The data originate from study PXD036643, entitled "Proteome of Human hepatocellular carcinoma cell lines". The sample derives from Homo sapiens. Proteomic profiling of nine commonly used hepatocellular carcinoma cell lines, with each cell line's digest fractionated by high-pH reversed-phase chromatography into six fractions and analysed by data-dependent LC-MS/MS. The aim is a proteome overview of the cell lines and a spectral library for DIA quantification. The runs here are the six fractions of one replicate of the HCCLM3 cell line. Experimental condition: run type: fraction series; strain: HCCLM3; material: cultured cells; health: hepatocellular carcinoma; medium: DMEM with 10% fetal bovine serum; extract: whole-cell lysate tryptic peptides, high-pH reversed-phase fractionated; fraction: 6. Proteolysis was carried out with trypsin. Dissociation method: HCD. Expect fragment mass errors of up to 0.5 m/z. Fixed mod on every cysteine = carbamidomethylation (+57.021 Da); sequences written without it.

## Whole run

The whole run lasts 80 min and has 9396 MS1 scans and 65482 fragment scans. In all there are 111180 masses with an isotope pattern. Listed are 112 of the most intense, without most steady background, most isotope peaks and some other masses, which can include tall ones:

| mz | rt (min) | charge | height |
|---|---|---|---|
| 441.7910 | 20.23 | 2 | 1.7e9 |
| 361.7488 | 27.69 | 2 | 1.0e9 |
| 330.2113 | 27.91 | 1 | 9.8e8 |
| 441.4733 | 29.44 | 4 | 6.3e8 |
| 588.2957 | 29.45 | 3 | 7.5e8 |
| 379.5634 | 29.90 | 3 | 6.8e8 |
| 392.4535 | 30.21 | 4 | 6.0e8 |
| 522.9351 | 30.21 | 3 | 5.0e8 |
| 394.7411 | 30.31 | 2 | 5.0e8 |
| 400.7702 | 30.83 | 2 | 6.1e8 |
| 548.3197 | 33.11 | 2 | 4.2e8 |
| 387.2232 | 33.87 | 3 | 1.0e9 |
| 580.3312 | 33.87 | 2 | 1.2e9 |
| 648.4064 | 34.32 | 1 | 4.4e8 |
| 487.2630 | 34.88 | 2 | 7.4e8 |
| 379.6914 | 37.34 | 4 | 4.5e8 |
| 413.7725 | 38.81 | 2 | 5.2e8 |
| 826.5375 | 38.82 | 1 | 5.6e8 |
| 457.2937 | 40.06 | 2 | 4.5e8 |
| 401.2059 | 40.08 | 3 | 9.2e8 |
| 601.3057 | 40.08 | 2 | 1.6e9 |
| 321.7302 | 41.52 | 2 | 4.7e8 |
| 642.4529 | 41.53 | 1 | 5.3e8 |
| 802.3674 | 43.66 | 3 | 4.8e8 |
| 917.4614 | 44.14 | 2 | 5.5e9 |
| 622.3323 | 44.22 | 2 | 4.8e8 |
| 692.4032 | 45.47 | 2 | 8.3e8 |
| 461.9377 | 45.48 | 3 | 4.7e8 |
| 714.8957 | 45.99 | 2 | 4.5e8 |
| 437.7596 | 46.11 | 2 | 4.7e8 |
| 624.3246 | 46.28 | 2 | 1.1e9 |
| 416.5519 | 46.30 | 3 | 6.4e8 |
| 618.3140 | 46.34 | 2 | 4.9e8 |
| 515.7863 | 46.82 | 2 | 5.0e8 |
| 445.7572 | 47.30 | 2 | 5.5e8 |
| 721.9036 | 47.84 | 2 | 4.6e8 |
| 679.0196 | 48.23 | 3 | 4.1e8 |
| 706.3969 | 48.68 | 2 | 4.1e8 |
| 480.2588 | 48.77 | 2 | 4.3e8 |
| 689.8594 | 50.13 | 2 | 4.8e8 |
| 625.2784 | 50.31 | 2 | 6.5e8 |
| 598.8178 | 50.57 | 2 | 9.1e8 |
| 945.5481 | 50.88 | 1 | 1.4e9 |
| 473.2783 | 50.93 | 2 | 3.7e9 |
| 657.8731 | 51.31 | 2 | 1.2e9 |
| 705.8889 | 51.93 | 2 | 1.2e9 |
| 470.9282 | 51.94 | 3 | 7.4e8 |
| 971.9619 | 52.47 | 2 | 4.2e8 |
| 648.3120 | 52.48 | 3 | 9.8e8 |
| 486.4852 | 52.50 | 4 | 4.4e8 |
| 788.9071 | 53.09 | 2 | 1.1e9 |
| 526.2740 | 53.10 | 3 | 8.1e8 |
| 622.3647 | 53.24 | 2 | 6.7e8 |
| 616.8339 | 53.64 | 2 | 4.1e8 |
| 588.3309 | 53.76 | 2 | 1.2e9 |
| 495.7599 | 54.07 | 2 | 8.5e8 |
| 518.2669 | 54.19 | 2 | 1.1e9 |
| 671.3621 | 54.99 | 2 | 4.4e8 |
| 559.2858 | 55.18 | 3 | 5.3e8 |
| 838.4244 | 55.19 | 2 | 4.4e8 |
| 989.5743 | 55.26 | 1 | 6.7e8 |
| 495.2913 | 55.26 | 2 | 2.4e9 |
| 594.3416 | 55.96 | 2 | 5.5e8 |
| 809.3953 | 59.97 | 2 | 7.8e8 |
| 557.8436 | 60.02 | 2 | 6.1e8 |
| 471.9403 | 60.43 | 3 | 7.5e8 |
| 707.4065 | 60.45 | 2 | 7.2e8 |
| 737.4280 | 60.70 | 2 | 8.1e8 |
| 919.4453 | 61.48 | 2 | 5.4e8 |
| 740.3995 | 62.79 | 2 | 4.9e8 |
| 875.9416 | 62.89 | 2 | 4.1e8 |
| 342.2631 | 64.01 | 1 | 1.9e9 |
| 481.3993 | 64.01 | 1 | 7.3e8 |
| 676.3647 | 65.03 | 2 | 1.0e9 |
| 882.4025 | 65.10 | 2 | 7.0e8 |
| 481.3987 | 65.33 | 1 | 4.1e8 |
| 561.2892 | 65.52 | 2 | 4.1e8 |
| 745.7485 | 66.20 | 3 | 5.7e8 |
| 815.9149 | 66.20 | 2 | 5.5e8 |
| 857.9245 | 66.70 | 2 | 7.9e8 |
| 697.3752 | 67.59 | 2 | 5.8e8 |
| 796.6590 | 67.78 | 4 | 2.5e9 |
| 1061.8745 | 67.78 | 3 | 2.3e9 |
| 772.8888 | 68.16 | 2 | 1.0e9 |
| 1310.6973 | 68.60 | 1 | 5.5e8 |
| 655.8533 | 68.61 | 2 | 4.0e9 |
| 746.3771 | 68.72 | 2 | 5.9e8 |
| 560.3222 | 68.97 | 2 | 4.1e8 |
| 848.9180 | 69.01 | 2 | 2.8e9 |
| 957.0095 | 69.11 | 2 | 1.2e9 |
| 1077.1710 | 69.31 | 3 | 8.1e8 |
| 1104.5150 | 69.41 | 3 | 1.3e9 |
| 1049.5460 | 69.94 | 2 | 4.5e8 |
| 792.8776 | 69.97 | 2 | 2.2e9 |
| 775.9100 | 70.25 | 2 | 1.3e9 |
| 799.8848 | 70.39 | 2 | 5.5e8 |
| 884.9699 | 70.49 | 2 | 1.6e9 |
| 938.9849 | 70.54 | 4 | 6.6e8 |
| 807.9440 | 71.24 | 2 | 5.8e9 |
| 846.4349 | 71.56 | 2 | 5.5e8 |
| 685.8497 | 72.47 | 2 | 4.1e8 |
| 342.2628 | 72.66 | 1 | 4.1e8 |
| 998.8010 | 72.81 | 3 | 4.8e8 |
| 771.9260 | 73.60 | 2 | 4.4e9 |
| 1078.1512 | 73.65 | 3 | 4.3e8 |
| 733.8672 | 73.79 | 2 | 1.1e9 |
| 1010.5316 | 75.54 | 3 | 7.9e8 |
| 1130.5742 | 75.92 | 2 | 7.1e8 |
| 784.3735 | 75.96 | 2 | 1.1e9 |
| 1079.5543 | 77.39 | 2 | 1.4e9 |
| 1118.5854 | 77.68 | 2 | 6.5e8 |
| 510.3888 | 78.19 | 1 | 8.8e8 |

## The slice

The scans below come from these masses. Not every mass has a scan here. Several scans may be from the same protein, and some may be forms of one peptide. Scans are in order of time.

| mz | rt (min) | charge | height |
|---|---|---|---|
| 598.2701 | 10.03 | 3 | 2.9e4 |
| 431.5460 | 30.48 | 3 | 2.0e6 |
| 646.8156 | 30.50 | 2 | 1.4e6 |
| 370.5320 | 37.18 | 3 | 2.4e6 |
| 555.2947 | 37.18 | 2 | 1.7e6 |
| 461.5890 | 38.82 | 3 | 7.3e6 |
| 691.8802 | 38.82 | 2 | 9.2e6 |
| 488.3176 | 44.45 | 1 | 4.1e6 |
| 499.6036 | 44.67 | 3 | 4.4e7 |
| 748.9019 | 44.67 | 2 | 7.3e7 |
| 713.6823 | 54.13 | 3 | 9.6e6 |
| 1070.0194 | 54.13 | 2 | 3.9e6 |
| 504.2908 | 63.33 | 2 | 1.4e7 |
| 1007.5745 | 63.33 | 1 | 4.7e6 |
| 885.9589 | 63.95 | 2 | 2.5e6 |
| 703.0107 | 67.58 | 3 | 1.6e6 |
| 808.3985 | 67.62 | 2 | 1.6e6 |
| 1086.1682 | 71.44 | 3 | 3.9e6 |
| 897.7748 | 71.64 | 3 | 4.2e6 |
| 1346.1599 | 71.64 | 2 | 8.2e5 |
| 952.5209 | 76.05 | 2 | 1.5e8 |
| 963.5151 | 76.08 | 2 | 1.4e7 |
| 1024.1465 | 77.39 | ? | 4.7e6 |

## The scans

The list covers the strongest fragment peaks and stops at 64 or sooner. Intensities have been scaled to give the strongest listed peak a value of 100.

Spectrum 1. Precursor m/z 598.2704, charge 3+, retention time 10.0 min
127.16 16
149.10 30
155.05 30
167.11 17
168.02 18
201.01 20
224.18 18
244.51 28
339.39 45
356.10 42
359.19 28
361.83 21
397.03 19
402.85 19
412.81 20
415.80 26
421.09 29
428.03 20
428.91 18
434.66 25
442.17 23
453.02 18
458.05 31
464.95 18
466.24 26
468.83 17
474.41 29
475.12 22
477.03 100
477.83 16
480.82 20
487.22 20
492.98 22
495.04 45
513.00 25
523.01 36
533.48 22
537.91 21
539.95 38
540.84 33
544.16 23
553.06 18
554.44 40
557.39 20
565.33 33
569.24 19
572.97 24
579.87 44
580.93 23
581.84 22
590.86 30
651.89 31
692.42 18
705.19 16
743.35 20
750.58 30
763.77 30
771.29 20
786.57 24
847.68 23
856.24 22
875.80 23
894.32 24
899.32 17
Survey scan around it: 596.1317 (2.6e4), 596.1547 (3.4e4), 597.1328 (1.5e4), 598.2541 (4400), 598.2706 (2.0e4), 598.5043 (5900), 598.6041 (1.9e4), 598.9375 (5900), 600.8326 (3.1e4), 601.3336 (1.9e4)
Suggested sequence: no reliable match

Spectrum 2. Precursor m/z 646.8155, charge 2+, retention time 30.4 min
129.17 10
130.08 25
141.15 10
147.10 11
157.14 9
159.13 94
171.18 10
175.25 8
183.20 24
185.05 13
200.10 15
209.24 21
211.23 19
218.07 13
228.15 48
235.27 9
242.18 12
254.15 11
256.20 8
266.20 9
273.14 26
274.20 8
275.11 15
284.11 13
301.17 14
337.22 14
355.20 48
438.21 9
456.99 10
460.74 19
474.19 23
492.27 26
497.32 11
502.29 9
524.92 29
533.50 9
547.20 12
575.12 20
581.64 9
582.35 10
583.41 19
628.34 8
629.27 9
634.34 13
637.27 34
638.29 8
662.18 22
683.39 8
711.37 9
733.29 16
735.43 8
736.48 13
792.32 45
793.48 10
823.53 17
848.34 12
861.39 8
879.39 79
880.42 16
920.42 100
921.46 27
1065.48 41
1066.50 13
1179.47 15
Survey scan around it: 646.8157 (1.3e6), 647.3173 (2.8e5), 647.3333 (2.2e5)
Suggested sequence: INWSGGWHHAK - 99%
Protein: Histone deacetylase 8 (HDAC8, Q9BY41)
Peak labels: 920.42 b8-H2O; 159.13 immonium W; 879.39 y8; 228.15 b2; 355.20 y3; 792.32 y7; 1065.48 y9; 921.46 b8-H2O iso1; 492.27 y4; 130.08 y1-NH3; 474.19 y4-H2O; 880.42 y8 iso1; 200.10 a2 or y2-H2O; 1179.47 y10; 337.22 y3-H2O; 1066.50 y9 iso1; 218.07 y2; 147.10 y1; 129.17 y1-H2O; 793.48 y7 iso1; 533.50 y9^2+; 735.43 y6; 861.39 y8-H2O

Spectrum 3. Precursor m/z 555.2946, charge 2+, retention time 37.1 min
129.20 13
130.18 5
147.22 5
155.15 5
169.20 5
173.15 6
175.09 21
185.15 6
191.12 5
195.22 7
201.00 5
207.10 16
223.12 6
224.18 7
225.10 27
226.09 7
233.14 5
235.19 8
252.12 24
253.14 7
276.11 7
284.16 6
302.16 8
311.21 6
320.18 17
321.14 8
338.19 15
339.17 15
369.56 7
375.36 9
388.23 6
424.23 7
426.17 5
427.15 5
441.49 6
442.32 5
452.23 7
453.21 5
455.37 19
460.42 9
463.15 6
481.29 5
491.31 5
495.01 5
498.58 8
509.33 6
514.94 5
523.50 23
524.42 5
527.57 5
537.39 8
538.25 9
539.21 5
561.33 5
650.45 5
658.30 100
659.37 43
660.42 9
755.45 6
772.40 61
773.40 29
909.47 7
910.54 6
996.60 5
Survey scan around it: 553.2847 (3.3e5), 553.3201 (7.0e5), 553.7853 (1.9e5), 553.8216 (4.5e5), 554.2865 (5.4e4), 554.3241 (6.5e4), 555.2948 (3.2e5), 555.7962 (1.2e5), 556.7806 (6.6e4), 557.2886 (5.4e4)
Suggested sequence: ISHNPWSLR - 99%
Protein: Inositol hexakisphosphate kinase 1 (IP6K1, Q92551)
Peak labels: 658.30 y5; 772.40 y6; 659.37 y5 iso1; 773.40 y6 iso1; 175.09 y1; 455.37 y7^2+; 320.18 b3-H2O; 338.19 b3; 375.36 y3; 452.23 b4; 424.23 a4; 909.47 y7; 173.15 a2; 755.45 y6-NH3; 561.33 y4; 996.60 y8

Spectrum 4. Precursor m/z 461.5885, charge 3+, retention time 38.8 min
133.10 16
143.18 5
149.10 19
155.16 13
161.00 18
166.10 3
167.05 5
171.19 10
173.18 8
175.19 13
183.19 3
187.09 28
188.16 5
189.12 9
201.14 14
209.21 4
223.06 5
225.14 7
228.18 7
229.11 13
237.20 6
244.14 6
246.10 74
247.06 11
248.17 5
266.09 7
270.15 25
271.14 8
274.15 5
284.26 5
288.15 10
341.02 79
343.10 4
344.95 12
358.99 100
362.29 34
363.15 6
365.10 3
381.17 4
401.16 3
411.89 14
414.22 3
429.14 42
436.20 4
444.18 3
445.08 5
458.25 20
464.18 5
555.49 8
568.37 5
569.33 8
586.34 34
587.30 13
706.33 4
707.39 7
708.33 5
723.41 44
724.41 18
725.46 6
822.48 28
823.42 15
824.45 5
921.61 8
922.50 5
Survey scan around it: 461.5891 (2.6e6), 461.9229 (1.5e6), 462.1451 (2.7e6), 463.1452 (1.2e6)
Suggested sequence: CISTVVHQGLIR - 99%
Protein: DNA-dependent protein kinase catalytic subunit (PRKDC, P78527)
Peak labels: 246.10 a2; 723.41 y6; 362.29 y6^2+; 586.34 y5; 822.48 y7; 270.15 y2-H2O; 458.25 y4; 724.41 y6 iso1; 133.10 a1; 823.42 y7 iso1; 411.89 y7^2+; 201.14 y3^2+; 175.19 y1; 587.30 y5 iso1; 288.15 y2; 569.33 y5-NH3; 555.49 y10^2+; 921.61 y8; 568.37 y5-H2O; 922.50 y8 iso1; 274.15 b2; 343.10 b3-H2O; 444.18 b4-H2O

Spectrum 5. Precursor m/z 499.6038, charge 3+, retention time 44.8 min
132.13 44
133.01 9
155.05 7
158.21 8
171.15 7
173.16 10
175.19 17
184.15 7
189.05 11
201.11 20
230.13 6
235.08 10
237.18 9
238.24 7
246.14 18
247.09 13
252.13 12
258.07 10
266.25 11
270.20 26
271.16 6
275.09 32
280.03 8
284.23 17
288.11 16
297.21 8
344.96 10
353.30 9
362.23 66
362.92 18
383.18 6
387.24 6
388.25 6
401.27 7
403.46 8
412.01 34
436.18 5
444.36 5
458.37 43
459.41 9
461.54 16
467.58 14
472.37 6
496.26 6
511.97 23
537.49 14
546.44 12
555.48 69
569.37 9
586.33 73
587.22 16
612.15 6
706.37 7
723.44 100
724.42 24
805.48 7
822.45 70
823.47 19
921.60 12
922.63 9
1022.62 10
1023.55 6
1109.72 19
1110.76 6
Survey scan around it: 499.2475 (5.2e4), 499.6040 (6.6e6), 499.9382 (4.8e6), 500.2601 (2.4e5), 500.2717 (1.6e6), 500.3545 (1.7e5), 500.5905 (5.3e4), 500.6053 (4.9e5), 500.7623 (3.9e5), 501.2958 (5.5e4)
Relative to scan 4, the neutral mass is about 114.05 Da heavier. The peaks in common include that scan's y4, y5, y6, y6^2+, y7, y7^2+, y8 and y10^2+. Moved by the same mass: scan 4's b2 to 388.25 (b3 here).
Suggested sequence: NCISTVVHQGLIR - 99%
Protein: DNA-dependent protein kinase catalytic subunit (PRKDC, P78527)
Peak labels: 723.44 y6; 586.33 y5; 822.45 y7; 555.48 y10^2+; 362.23 y6^2+; 458.37 y4; 412.01 y7^2+; 275.09 b2; 270.20 y2-H2O; 724.42 y6 iso1; 511.97 y9^2+; 201.11 y3^2+; 823.47 y7 iso1; 1109.72 y10; 175.19 y1; 461.54 y8^2+; 288.11 y2; 587.22 y5 iso1; 921.60 y8; 546.44 y10-H2O^2+; 258.07 b2-NH3; 1022.62 y9; 459.41 y4 iso1; 569.37 y5-NH3; 922.63 y8 iso1; 805.48 y7-NH3; 401.27 y3; 706.37 y6-NH3; 1110.76 y10 iso1; 383.18 y3-H2O; 388.25 b3; 612.15 y11^2+; 1023.55 y9 iso1

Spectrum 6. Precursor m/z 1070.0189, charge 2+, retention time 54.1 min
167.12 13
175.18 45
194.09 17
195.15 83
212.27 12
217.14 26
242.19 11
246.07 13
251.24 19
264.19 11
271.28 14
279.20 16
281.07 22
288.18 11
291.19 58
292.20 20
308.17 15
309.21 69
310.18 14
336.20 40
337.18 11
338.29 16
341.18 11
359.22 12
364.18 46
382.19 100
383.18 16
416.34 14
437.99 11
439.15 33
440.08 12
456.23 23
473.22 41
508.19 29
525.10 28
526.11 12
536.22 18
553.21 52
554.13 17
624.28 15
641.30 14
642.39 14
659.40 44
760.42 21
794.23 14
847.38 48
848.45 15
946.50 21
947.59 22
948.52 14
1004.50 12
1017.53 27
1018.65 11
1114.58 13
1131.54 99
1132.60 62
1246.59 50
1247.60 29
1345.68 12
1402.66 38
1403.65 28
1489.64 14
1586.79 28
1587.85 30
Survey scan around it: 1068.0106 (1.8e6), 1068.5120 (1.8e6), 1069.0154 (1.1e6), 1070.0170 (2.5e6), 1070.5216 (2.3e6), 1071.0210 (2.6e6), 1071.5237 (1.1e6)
Suggested sequence: MIHGNPSGVDNAVSTWGGALR - 99%
Protein: Mevalonate kinase (MVK, Q03426)
Peak labels: 382.19 b3; 1131.54 y11; 1132.60 y11 iso1; 553.21 b5; 1246.59 y12; 847.38 y8; 364.18 b3-H2O; 175.18 y1; 659.40 y6; 473.22 y5; 1402.66 y14; 439.15 b4; 1587.85 y16 iso1; 1247.60 y12 iso1; 1403.65 y14 iso1; 1586.79 y16; 1017.53 y10; 217.14 a2; 456.23 y5-NH3; 946.50 y9; 760.42 y7; 536.22 b5-NH3; 554.13 b5 iso1; 383.18 b3 iso1; 624.28 y12^2+; 848.45 y8 iso1; 641.30 y6-H2O; 794.23 b8 or y16^2+; 416.34 y4; 1489.64 y15; 1114.58 y11-NH3; 1345.68 y13; 1004.50 y20^2+; 359.22 y3; 440.08 b4 iso1; 1018.65 y10 iso1; 341.18 y3-H2O; 288.18 y2

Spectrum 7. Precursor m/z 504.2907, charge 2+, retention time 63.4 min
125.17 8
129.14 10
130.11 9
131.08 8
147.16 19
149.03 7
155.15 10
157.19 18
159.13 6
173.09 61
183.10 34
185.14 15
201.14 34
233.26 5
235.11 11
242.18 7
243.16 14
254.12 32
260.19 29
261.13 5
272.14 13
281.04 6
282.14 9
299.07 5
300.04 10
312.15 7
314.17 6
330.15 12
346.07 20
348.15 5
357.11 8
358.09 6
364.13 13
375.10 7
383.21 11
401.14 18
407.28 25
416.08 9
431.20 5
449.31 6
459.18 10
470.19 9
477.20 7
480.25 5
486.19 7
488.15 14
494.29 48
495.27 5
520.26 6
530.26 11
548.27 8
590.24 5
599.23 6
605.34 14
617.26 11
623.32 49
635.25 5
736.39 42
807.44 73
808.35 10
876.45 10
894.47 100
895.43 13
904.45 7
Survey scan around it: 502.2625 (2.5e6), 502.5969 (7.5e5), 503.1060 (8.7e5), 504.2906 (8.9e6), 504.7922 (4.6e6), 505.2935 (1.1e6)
Suggested sequence: LSALESFLK - 99%
Protein: DNA-dependent protein kinase catalytic subunit (PRKDC, P78527)
Peak labels: 894.47 y8; 807.44 y7; 173.09 a2; 623.32 y5; 494.29 y4; 736.39 y6; 201.14 b2; 183.10 b2-H2O; 254.12 b3-H2O; 260.19 y2; 407.28 y3; 147.16 y1; 605.34 y5-H2O; 243.16 y2-NH3; 272.14 b3; 895.43 y8 iso1; 129.14 y1-H2O; 876.45 y8-H2O; 808.35 y7 iso1; 312.15 y5^2+; 477.20 y4-NH3; 242.18 y2-H2O

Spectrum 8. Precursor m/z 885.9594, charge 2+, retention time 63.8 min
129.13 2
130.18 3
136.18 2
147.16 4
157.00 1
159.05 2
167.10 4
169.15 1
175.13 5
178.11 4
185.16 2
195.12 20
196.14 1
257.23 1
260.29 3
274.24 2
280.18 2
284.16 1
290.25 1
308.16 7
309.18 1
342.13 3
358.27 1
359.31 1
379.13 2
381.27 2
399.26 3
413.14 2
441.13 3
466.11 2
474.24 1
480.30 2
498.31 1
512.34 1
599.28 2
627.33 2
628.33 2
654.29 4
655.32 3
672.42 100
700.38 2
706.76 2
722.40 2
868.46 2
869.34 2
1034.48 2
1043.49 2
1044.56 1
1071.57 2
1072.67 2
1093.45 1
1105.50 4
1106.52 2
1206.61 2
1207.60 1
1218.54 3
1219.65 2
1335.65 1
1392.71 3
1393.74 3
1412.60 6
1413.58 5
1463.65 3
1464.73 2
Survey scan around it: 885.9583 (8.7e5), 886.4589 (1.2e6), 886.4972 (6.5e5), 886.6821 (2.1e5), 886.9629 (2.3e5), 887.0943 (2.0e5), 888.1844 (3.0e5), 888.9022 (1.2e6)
Suggested sequence: GHIASVLNAWPEDVIK, carrying a sodium ion in place of a proton (+21.982 Da) at an undetermined site - 90%
Protein: NADP-dependent malic enzyme (ME1, P48163)
Peak labels: 195.12 b2; 308.16 b3; 1412.60 b13; 1413.58 b13 iso1; 167.10 a2; 178.11 b2-NH3; 147.16 y1; 1392.71 y12; 260.29 y2; 1393.74 y12 iso1; 130.18 y1-NH3; 1463.65 y13; 1464.73 y13 iso1; 280.18 a3; 466.11 b5; 159.05 immonium W; 722.40 y6; 359.31 y3

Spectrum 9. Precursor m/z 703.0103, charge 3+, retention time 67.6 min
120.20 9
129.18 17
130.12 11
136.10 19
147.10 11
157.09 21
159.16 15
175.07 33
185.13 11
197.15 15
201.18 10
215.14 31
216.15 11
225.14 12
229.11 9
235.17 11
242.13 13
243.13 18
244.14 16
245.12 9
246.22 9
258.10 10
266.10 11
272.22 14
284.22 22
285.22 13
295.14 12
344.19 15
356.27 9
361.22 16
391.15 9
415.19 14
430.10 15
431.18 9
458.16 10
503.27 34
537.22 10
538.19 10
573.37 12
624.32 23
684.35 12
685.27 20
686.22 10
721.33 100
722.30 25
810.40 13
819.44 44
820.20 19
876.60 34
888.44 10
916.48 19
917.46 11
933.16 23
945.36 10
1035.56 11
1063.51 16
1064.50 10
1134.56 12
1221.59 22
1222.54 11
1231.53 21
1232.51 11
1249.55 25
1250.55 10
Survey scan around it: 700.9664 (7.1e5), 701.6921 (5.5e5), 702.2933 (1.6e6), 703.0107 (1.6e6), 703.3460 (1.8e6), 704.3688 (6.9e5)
Suggested sequence: ELLNPVVEFVSHPSTTCR and a sodium ion in place of a proton (+21.982 Da), position not fixed by the fragments - 90%
Protein: DNA-dependent protein kinase catalytic subunit (PRKDC, P78527)
Peak labels: 721.33 y6; 819.44 y14^2+; 876.60 y15^2+; 175.07 y1; 215.14 a2; 722.30 y6 iso1; 1249.55 b11; 933.16 y16^2+; 624.32 y5; 157.09 y1-H2O; 916.48 b8; 243.13 b2; 1063.51 b9; 361.22 y6^2+; 225.14 b2-H2O; 917.46 b8 iso1; 888.44 a8; 1250.55 b11 iso1; 537.22 y4; 945.36 y8; 1064.50 b9 iso1; 356.27 b3; 120.20 immonium F

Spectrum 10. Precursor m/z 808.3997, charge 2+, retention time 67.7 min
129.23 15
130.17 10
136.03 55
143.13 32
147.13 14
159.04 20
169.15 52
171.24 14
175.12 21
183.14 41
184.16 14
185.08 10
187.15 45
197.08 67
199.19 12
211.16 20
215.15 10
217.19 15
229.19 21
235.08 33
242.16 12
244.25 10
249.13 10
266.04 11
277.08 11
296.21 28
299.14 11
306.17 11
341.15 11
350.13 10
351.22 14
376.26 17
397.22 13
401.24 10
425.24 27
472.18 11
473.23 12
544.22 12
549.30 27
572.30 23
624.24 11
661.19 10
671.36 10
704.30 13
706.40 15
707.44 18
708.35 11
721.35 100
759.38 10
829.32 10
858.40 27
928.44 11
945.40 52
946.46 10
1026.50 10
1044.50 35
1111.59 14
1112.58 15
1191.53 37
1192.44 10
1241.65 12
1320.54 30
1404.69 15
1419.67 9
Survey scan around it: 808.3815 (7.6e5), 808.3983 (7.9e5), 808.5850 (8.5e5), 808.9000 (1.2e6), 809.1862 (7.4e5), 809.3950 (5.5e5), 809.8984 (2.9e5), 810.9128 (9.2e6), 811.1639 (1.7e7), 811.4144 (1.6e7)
Against scan 9, this peptide measures about 491.22 Da lighter. Shared peaks include scan 9's y1, y5, y6 and y8. Moved by the same mass: scan 9's b8 to 425.24 (b4 here), b9 to 572.30 (b5 here).
Suggested sequence: PVVEFVSHPSTTCR - 99%
Protein: DNA-dependent protein kinase catalytic subunit (PRKDC, P78527)
Peak labels: 721.35 y6; 197.08 b2; 169.15 a2; 945.40 y8; 1191.53 y10; 1044.50 y9; 1320.54 y11; 296.21 b3; 858.40 y7; 425.24 b4; 572.30 b5; 175.12 y1; 397.22 a4; 704.30 y6-NH3; 473.23 y8^2+; 544.22 a5; 624.24 y5; 928.44 y8-NH3; 1026.50 y9-H2O; 671.36 b6; 946.46 y8 iso1; 1192.44 y10 iso1; 1419.67 y12

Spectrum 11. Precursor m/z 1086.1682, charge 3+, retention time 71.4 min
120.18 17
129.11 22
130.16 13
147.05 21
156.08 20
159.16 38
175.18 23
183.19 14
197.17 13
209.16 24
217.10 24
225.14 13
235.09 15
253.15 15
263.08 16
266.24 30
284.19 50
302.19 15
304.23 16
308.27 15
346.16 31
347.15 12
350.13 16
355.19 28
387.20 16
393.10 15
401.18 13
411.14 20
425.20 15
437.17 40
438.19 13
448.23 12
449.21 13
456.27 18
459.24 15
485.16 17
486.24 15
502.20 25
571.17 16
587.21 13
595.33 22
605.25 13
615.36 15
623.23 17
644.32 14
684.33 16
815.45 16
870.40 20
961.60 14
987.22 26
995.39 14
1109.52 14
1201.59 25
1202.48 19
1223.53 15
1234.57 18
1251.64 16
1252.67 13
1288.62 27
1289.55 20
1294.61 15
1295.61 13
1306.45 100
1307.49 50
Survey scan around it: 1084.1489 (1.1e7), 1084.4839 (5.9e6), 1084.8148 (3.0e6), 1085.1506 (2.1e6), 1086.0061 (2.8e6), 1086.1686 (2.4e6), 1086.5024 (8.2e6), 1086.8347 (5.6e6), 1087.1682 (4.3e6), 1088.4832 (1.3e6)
Suggested sequence: unknown

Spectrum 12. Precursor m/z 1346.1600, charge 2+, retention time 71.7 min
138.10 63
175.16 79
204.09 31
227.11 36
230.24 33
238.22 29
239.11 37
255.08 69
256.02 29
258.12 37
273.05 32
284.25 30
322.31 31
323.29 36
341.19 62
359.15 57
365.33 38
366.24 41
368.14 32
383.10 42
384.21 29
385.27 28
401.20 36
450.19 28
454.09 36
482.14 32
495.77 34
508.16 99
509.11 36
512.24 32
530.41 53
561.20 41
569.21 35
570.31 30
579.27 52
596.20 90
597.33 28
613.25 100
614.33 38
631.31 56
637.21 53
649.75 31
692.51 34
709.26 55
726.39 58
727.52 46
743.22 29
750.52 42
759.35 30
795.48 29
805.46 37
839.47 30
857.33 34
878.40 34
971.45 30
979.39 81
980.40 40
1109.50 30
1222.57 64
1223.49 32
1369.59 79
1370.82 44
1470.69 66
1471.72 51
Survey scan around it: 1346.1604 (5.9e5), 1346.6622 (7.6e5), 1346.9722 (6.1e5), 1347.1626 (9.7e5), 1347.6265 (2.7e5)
Suggested sequence: NGTQETILLNHTFNETQIEWFR - 99%
Protein: Aconitate hydratase, mitochondrial (ACO2, Q99798)
Peak labels: 613.25 b6-H2O; 508.16 y3; 979.39 y7; 175.16 y1; 1369.59 y10; 255.08 b3-H2O; 1470.69 y11; 1222.57 y9; 631.31 b6; 637.21 y4; 530.41 b5; 1471.72 y11 iso1; 750.52 y5; 383.10 b4-H2O; 980.40 y7 iso1; 614.33 b6-H2O iso1; 401.20 b4; 509.11 y3 iso1; 857.33 b8; 878.40 y6; 1223.49 y9 iso1; 512.24 b5-H2O; 273.05 b3; 322.31 y2; 971.45 b17^2+; 839.47 b8-H2O; 795.48 y12-H2O^2+

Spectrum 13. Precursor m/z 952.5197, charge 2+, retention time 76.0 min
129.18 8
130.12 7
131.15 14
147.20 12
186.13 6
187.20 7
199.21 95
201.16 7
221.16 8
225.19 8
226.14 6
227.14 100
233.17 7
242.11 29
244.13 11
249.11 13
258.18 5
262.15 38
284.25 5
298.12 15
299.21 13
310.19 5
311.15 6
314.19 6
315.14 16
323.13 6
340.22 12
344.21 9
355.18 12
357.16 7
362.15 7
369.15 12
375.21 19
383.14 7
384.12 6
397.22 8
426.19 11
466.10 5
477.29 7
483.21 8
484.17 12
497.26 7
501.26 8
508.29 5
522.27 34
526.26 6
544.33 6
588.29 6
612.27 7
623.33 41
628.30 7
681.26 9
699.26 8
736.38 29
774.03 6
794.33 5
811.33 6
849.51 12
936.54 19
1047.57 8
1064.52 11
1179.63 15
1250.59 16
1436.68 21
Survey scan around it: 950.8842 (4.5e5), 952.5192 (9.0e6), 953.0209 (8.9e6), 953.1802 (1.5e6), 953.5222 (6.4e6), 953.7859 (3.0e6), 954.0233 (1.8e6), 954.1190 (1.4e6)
Suggested sequence: LLLQGEADQSLLTFIDK - 99%
Protein: DNA-dependent protein kinase catalytic subunit (PRKDC, P78527)
Peak labels: 227.14 b2; 199.21 a2; 623.33 y5; 262.15 y2; 522.27 y4; 736.38 y6; 1436.68 y13; 375.21 y3; 936.54 y8; 1250.59 y11; 1179.63 y10; 849.51 y7; 340.22 b3; 147.20 y1; 244.13 y2-H2O; 1064.52 y9; 129.18 y1-H2O; 1047.57 y9-NH3; 497.26 a5; 357.16 y3-H2O; 508.29 b5-NH3

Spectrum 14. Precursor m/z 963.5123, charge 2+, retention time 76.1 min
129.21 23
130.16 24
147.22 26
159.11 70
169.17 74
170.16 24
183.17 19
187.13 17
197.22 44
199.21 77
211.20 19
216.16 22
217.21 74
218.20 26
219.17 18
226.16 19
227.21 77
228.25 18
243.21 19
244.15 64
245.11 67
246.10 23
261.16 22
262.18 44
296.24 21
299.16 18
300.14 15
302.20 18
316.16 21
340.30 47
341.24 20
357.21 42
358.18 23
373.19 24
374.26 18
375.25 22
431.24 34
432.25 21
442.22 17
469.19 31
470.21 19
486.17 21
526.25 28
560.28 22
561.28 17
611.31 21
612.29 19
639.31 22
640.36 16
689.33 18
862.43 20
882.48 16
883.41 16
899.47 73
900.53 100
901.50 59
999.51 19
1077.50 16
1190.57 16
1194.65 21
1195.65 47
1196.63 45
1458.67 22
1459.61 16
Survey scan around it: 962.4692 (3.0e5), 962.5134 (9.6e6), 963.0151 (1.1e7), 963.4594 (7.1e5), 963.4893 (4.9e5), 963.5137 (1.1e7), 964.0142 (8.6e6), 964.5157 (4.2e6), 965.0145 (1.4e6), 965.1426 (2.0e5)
Relative to scan 13, this peptide measures about 21.99 Da heavier. Shared peaks include that scan's b2, b3, y1, y2 and y3. Shifted by that mass: scan 13's y13 to 1458.67.
Suggested sequence: LLLQGEADQSLLTFIDK, carrying a sodium ion in place of a proton (+21.982 Da) at an undetermined site - 90%
Protein: DNA-dependent protein kinase catalytic subunit (PRKDC, P78527)
Peak labels: 227.21 b2; 199.21 a2; 340.30 b3; 262.18 y2; 469.19 y8^2+; 147.22 y1; 130.16 y1-NH3; 129.21 y1-H2O; 1458.67 y13; 375.25 y3; 862.43 b8; 1190.57 b11; 1077.50 b10; 1459.61 y13 iso1

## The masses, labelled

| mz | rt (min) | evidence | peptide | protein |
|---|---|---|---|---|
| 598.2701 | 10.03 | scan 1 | unassigned | - |
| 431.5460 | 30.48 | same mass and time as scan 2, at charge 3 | INWSGGWHHAK | HDAC8 |
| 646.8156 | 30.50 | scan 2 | INWSGGWHHAK | HDAC8 |
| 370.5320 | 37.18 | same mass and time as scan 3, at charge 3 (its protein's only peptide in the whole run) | ISHNPWSLR | IP6K1 (rests on one peptide) |
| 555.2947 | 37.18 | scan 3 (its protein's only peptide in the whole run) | ISHNPWSLR | IP6K1 (rests on one peptide) |
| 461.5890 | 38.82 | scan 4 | CISTVVHQGLIR | PRKDC |
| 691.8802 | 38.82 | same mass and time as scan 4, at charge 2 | CISTVVHQGLIR | PRKDC |
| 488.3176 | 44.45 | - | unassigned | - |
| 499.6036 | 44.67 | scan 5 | NCISTVVHQGLIR | PRKDC |
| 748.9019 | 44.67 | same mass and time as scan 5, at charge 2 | NCISTVVHQGLIR | PRKDC |
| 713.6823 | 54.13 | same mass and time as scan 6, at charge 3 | MIHGNPSGVDNAVSTWGGALR | MVK |
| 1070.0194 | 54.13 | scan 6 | MIHGNPSGVDNAVSTWGGALR | MVK |
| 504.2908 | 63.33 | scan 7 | LSALESFLK | PRKDC |
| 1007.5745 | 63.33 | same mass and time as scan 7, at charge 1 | LSALESFLK | PRKDC |
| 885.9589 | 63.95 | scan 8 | GHIASVLNAWPEDVIK with a sodium ion in place of a proton (+21.982 Da); the site is not settled | ME1 |
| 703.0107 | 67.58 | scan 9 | ELLNPVVEFVSHPSTTCR + a sodium ion in place of a proton (+21.982 Da) (site open) | PRKDC |
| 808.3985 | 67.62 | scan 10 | PVVEFVSHPSTTCR | PRKDC |
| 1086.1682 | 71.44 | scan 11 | unassigned | - |
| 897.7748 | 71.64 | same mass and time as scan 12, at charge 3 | NGTQETILLNHTFNETQIEWFR | ACO2 |
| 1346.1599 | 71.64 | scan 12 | NGTQETILLNHTFNETQIEWFR | ACO2 |
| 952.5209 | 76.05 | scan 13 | LLLQGEADQSLLTFIDK | PRKDC |
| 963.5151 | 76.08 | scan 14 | LLLQGEADQSLLTFIDK plus a sodium ion in place of a proton (+21.982 Da), site not determined | PRKDC |
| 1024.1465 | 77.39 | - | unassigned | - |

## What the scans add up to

- Scans 4, 5, 7, 9, 10, 13 and 14: 6 peptides of DNA-dependent protein kinase catalytic subunit (PRKDC, P78527). These scans cover residues 313-321, 477-489, 2453-2470 and 3051-3067 of its 4128 residues.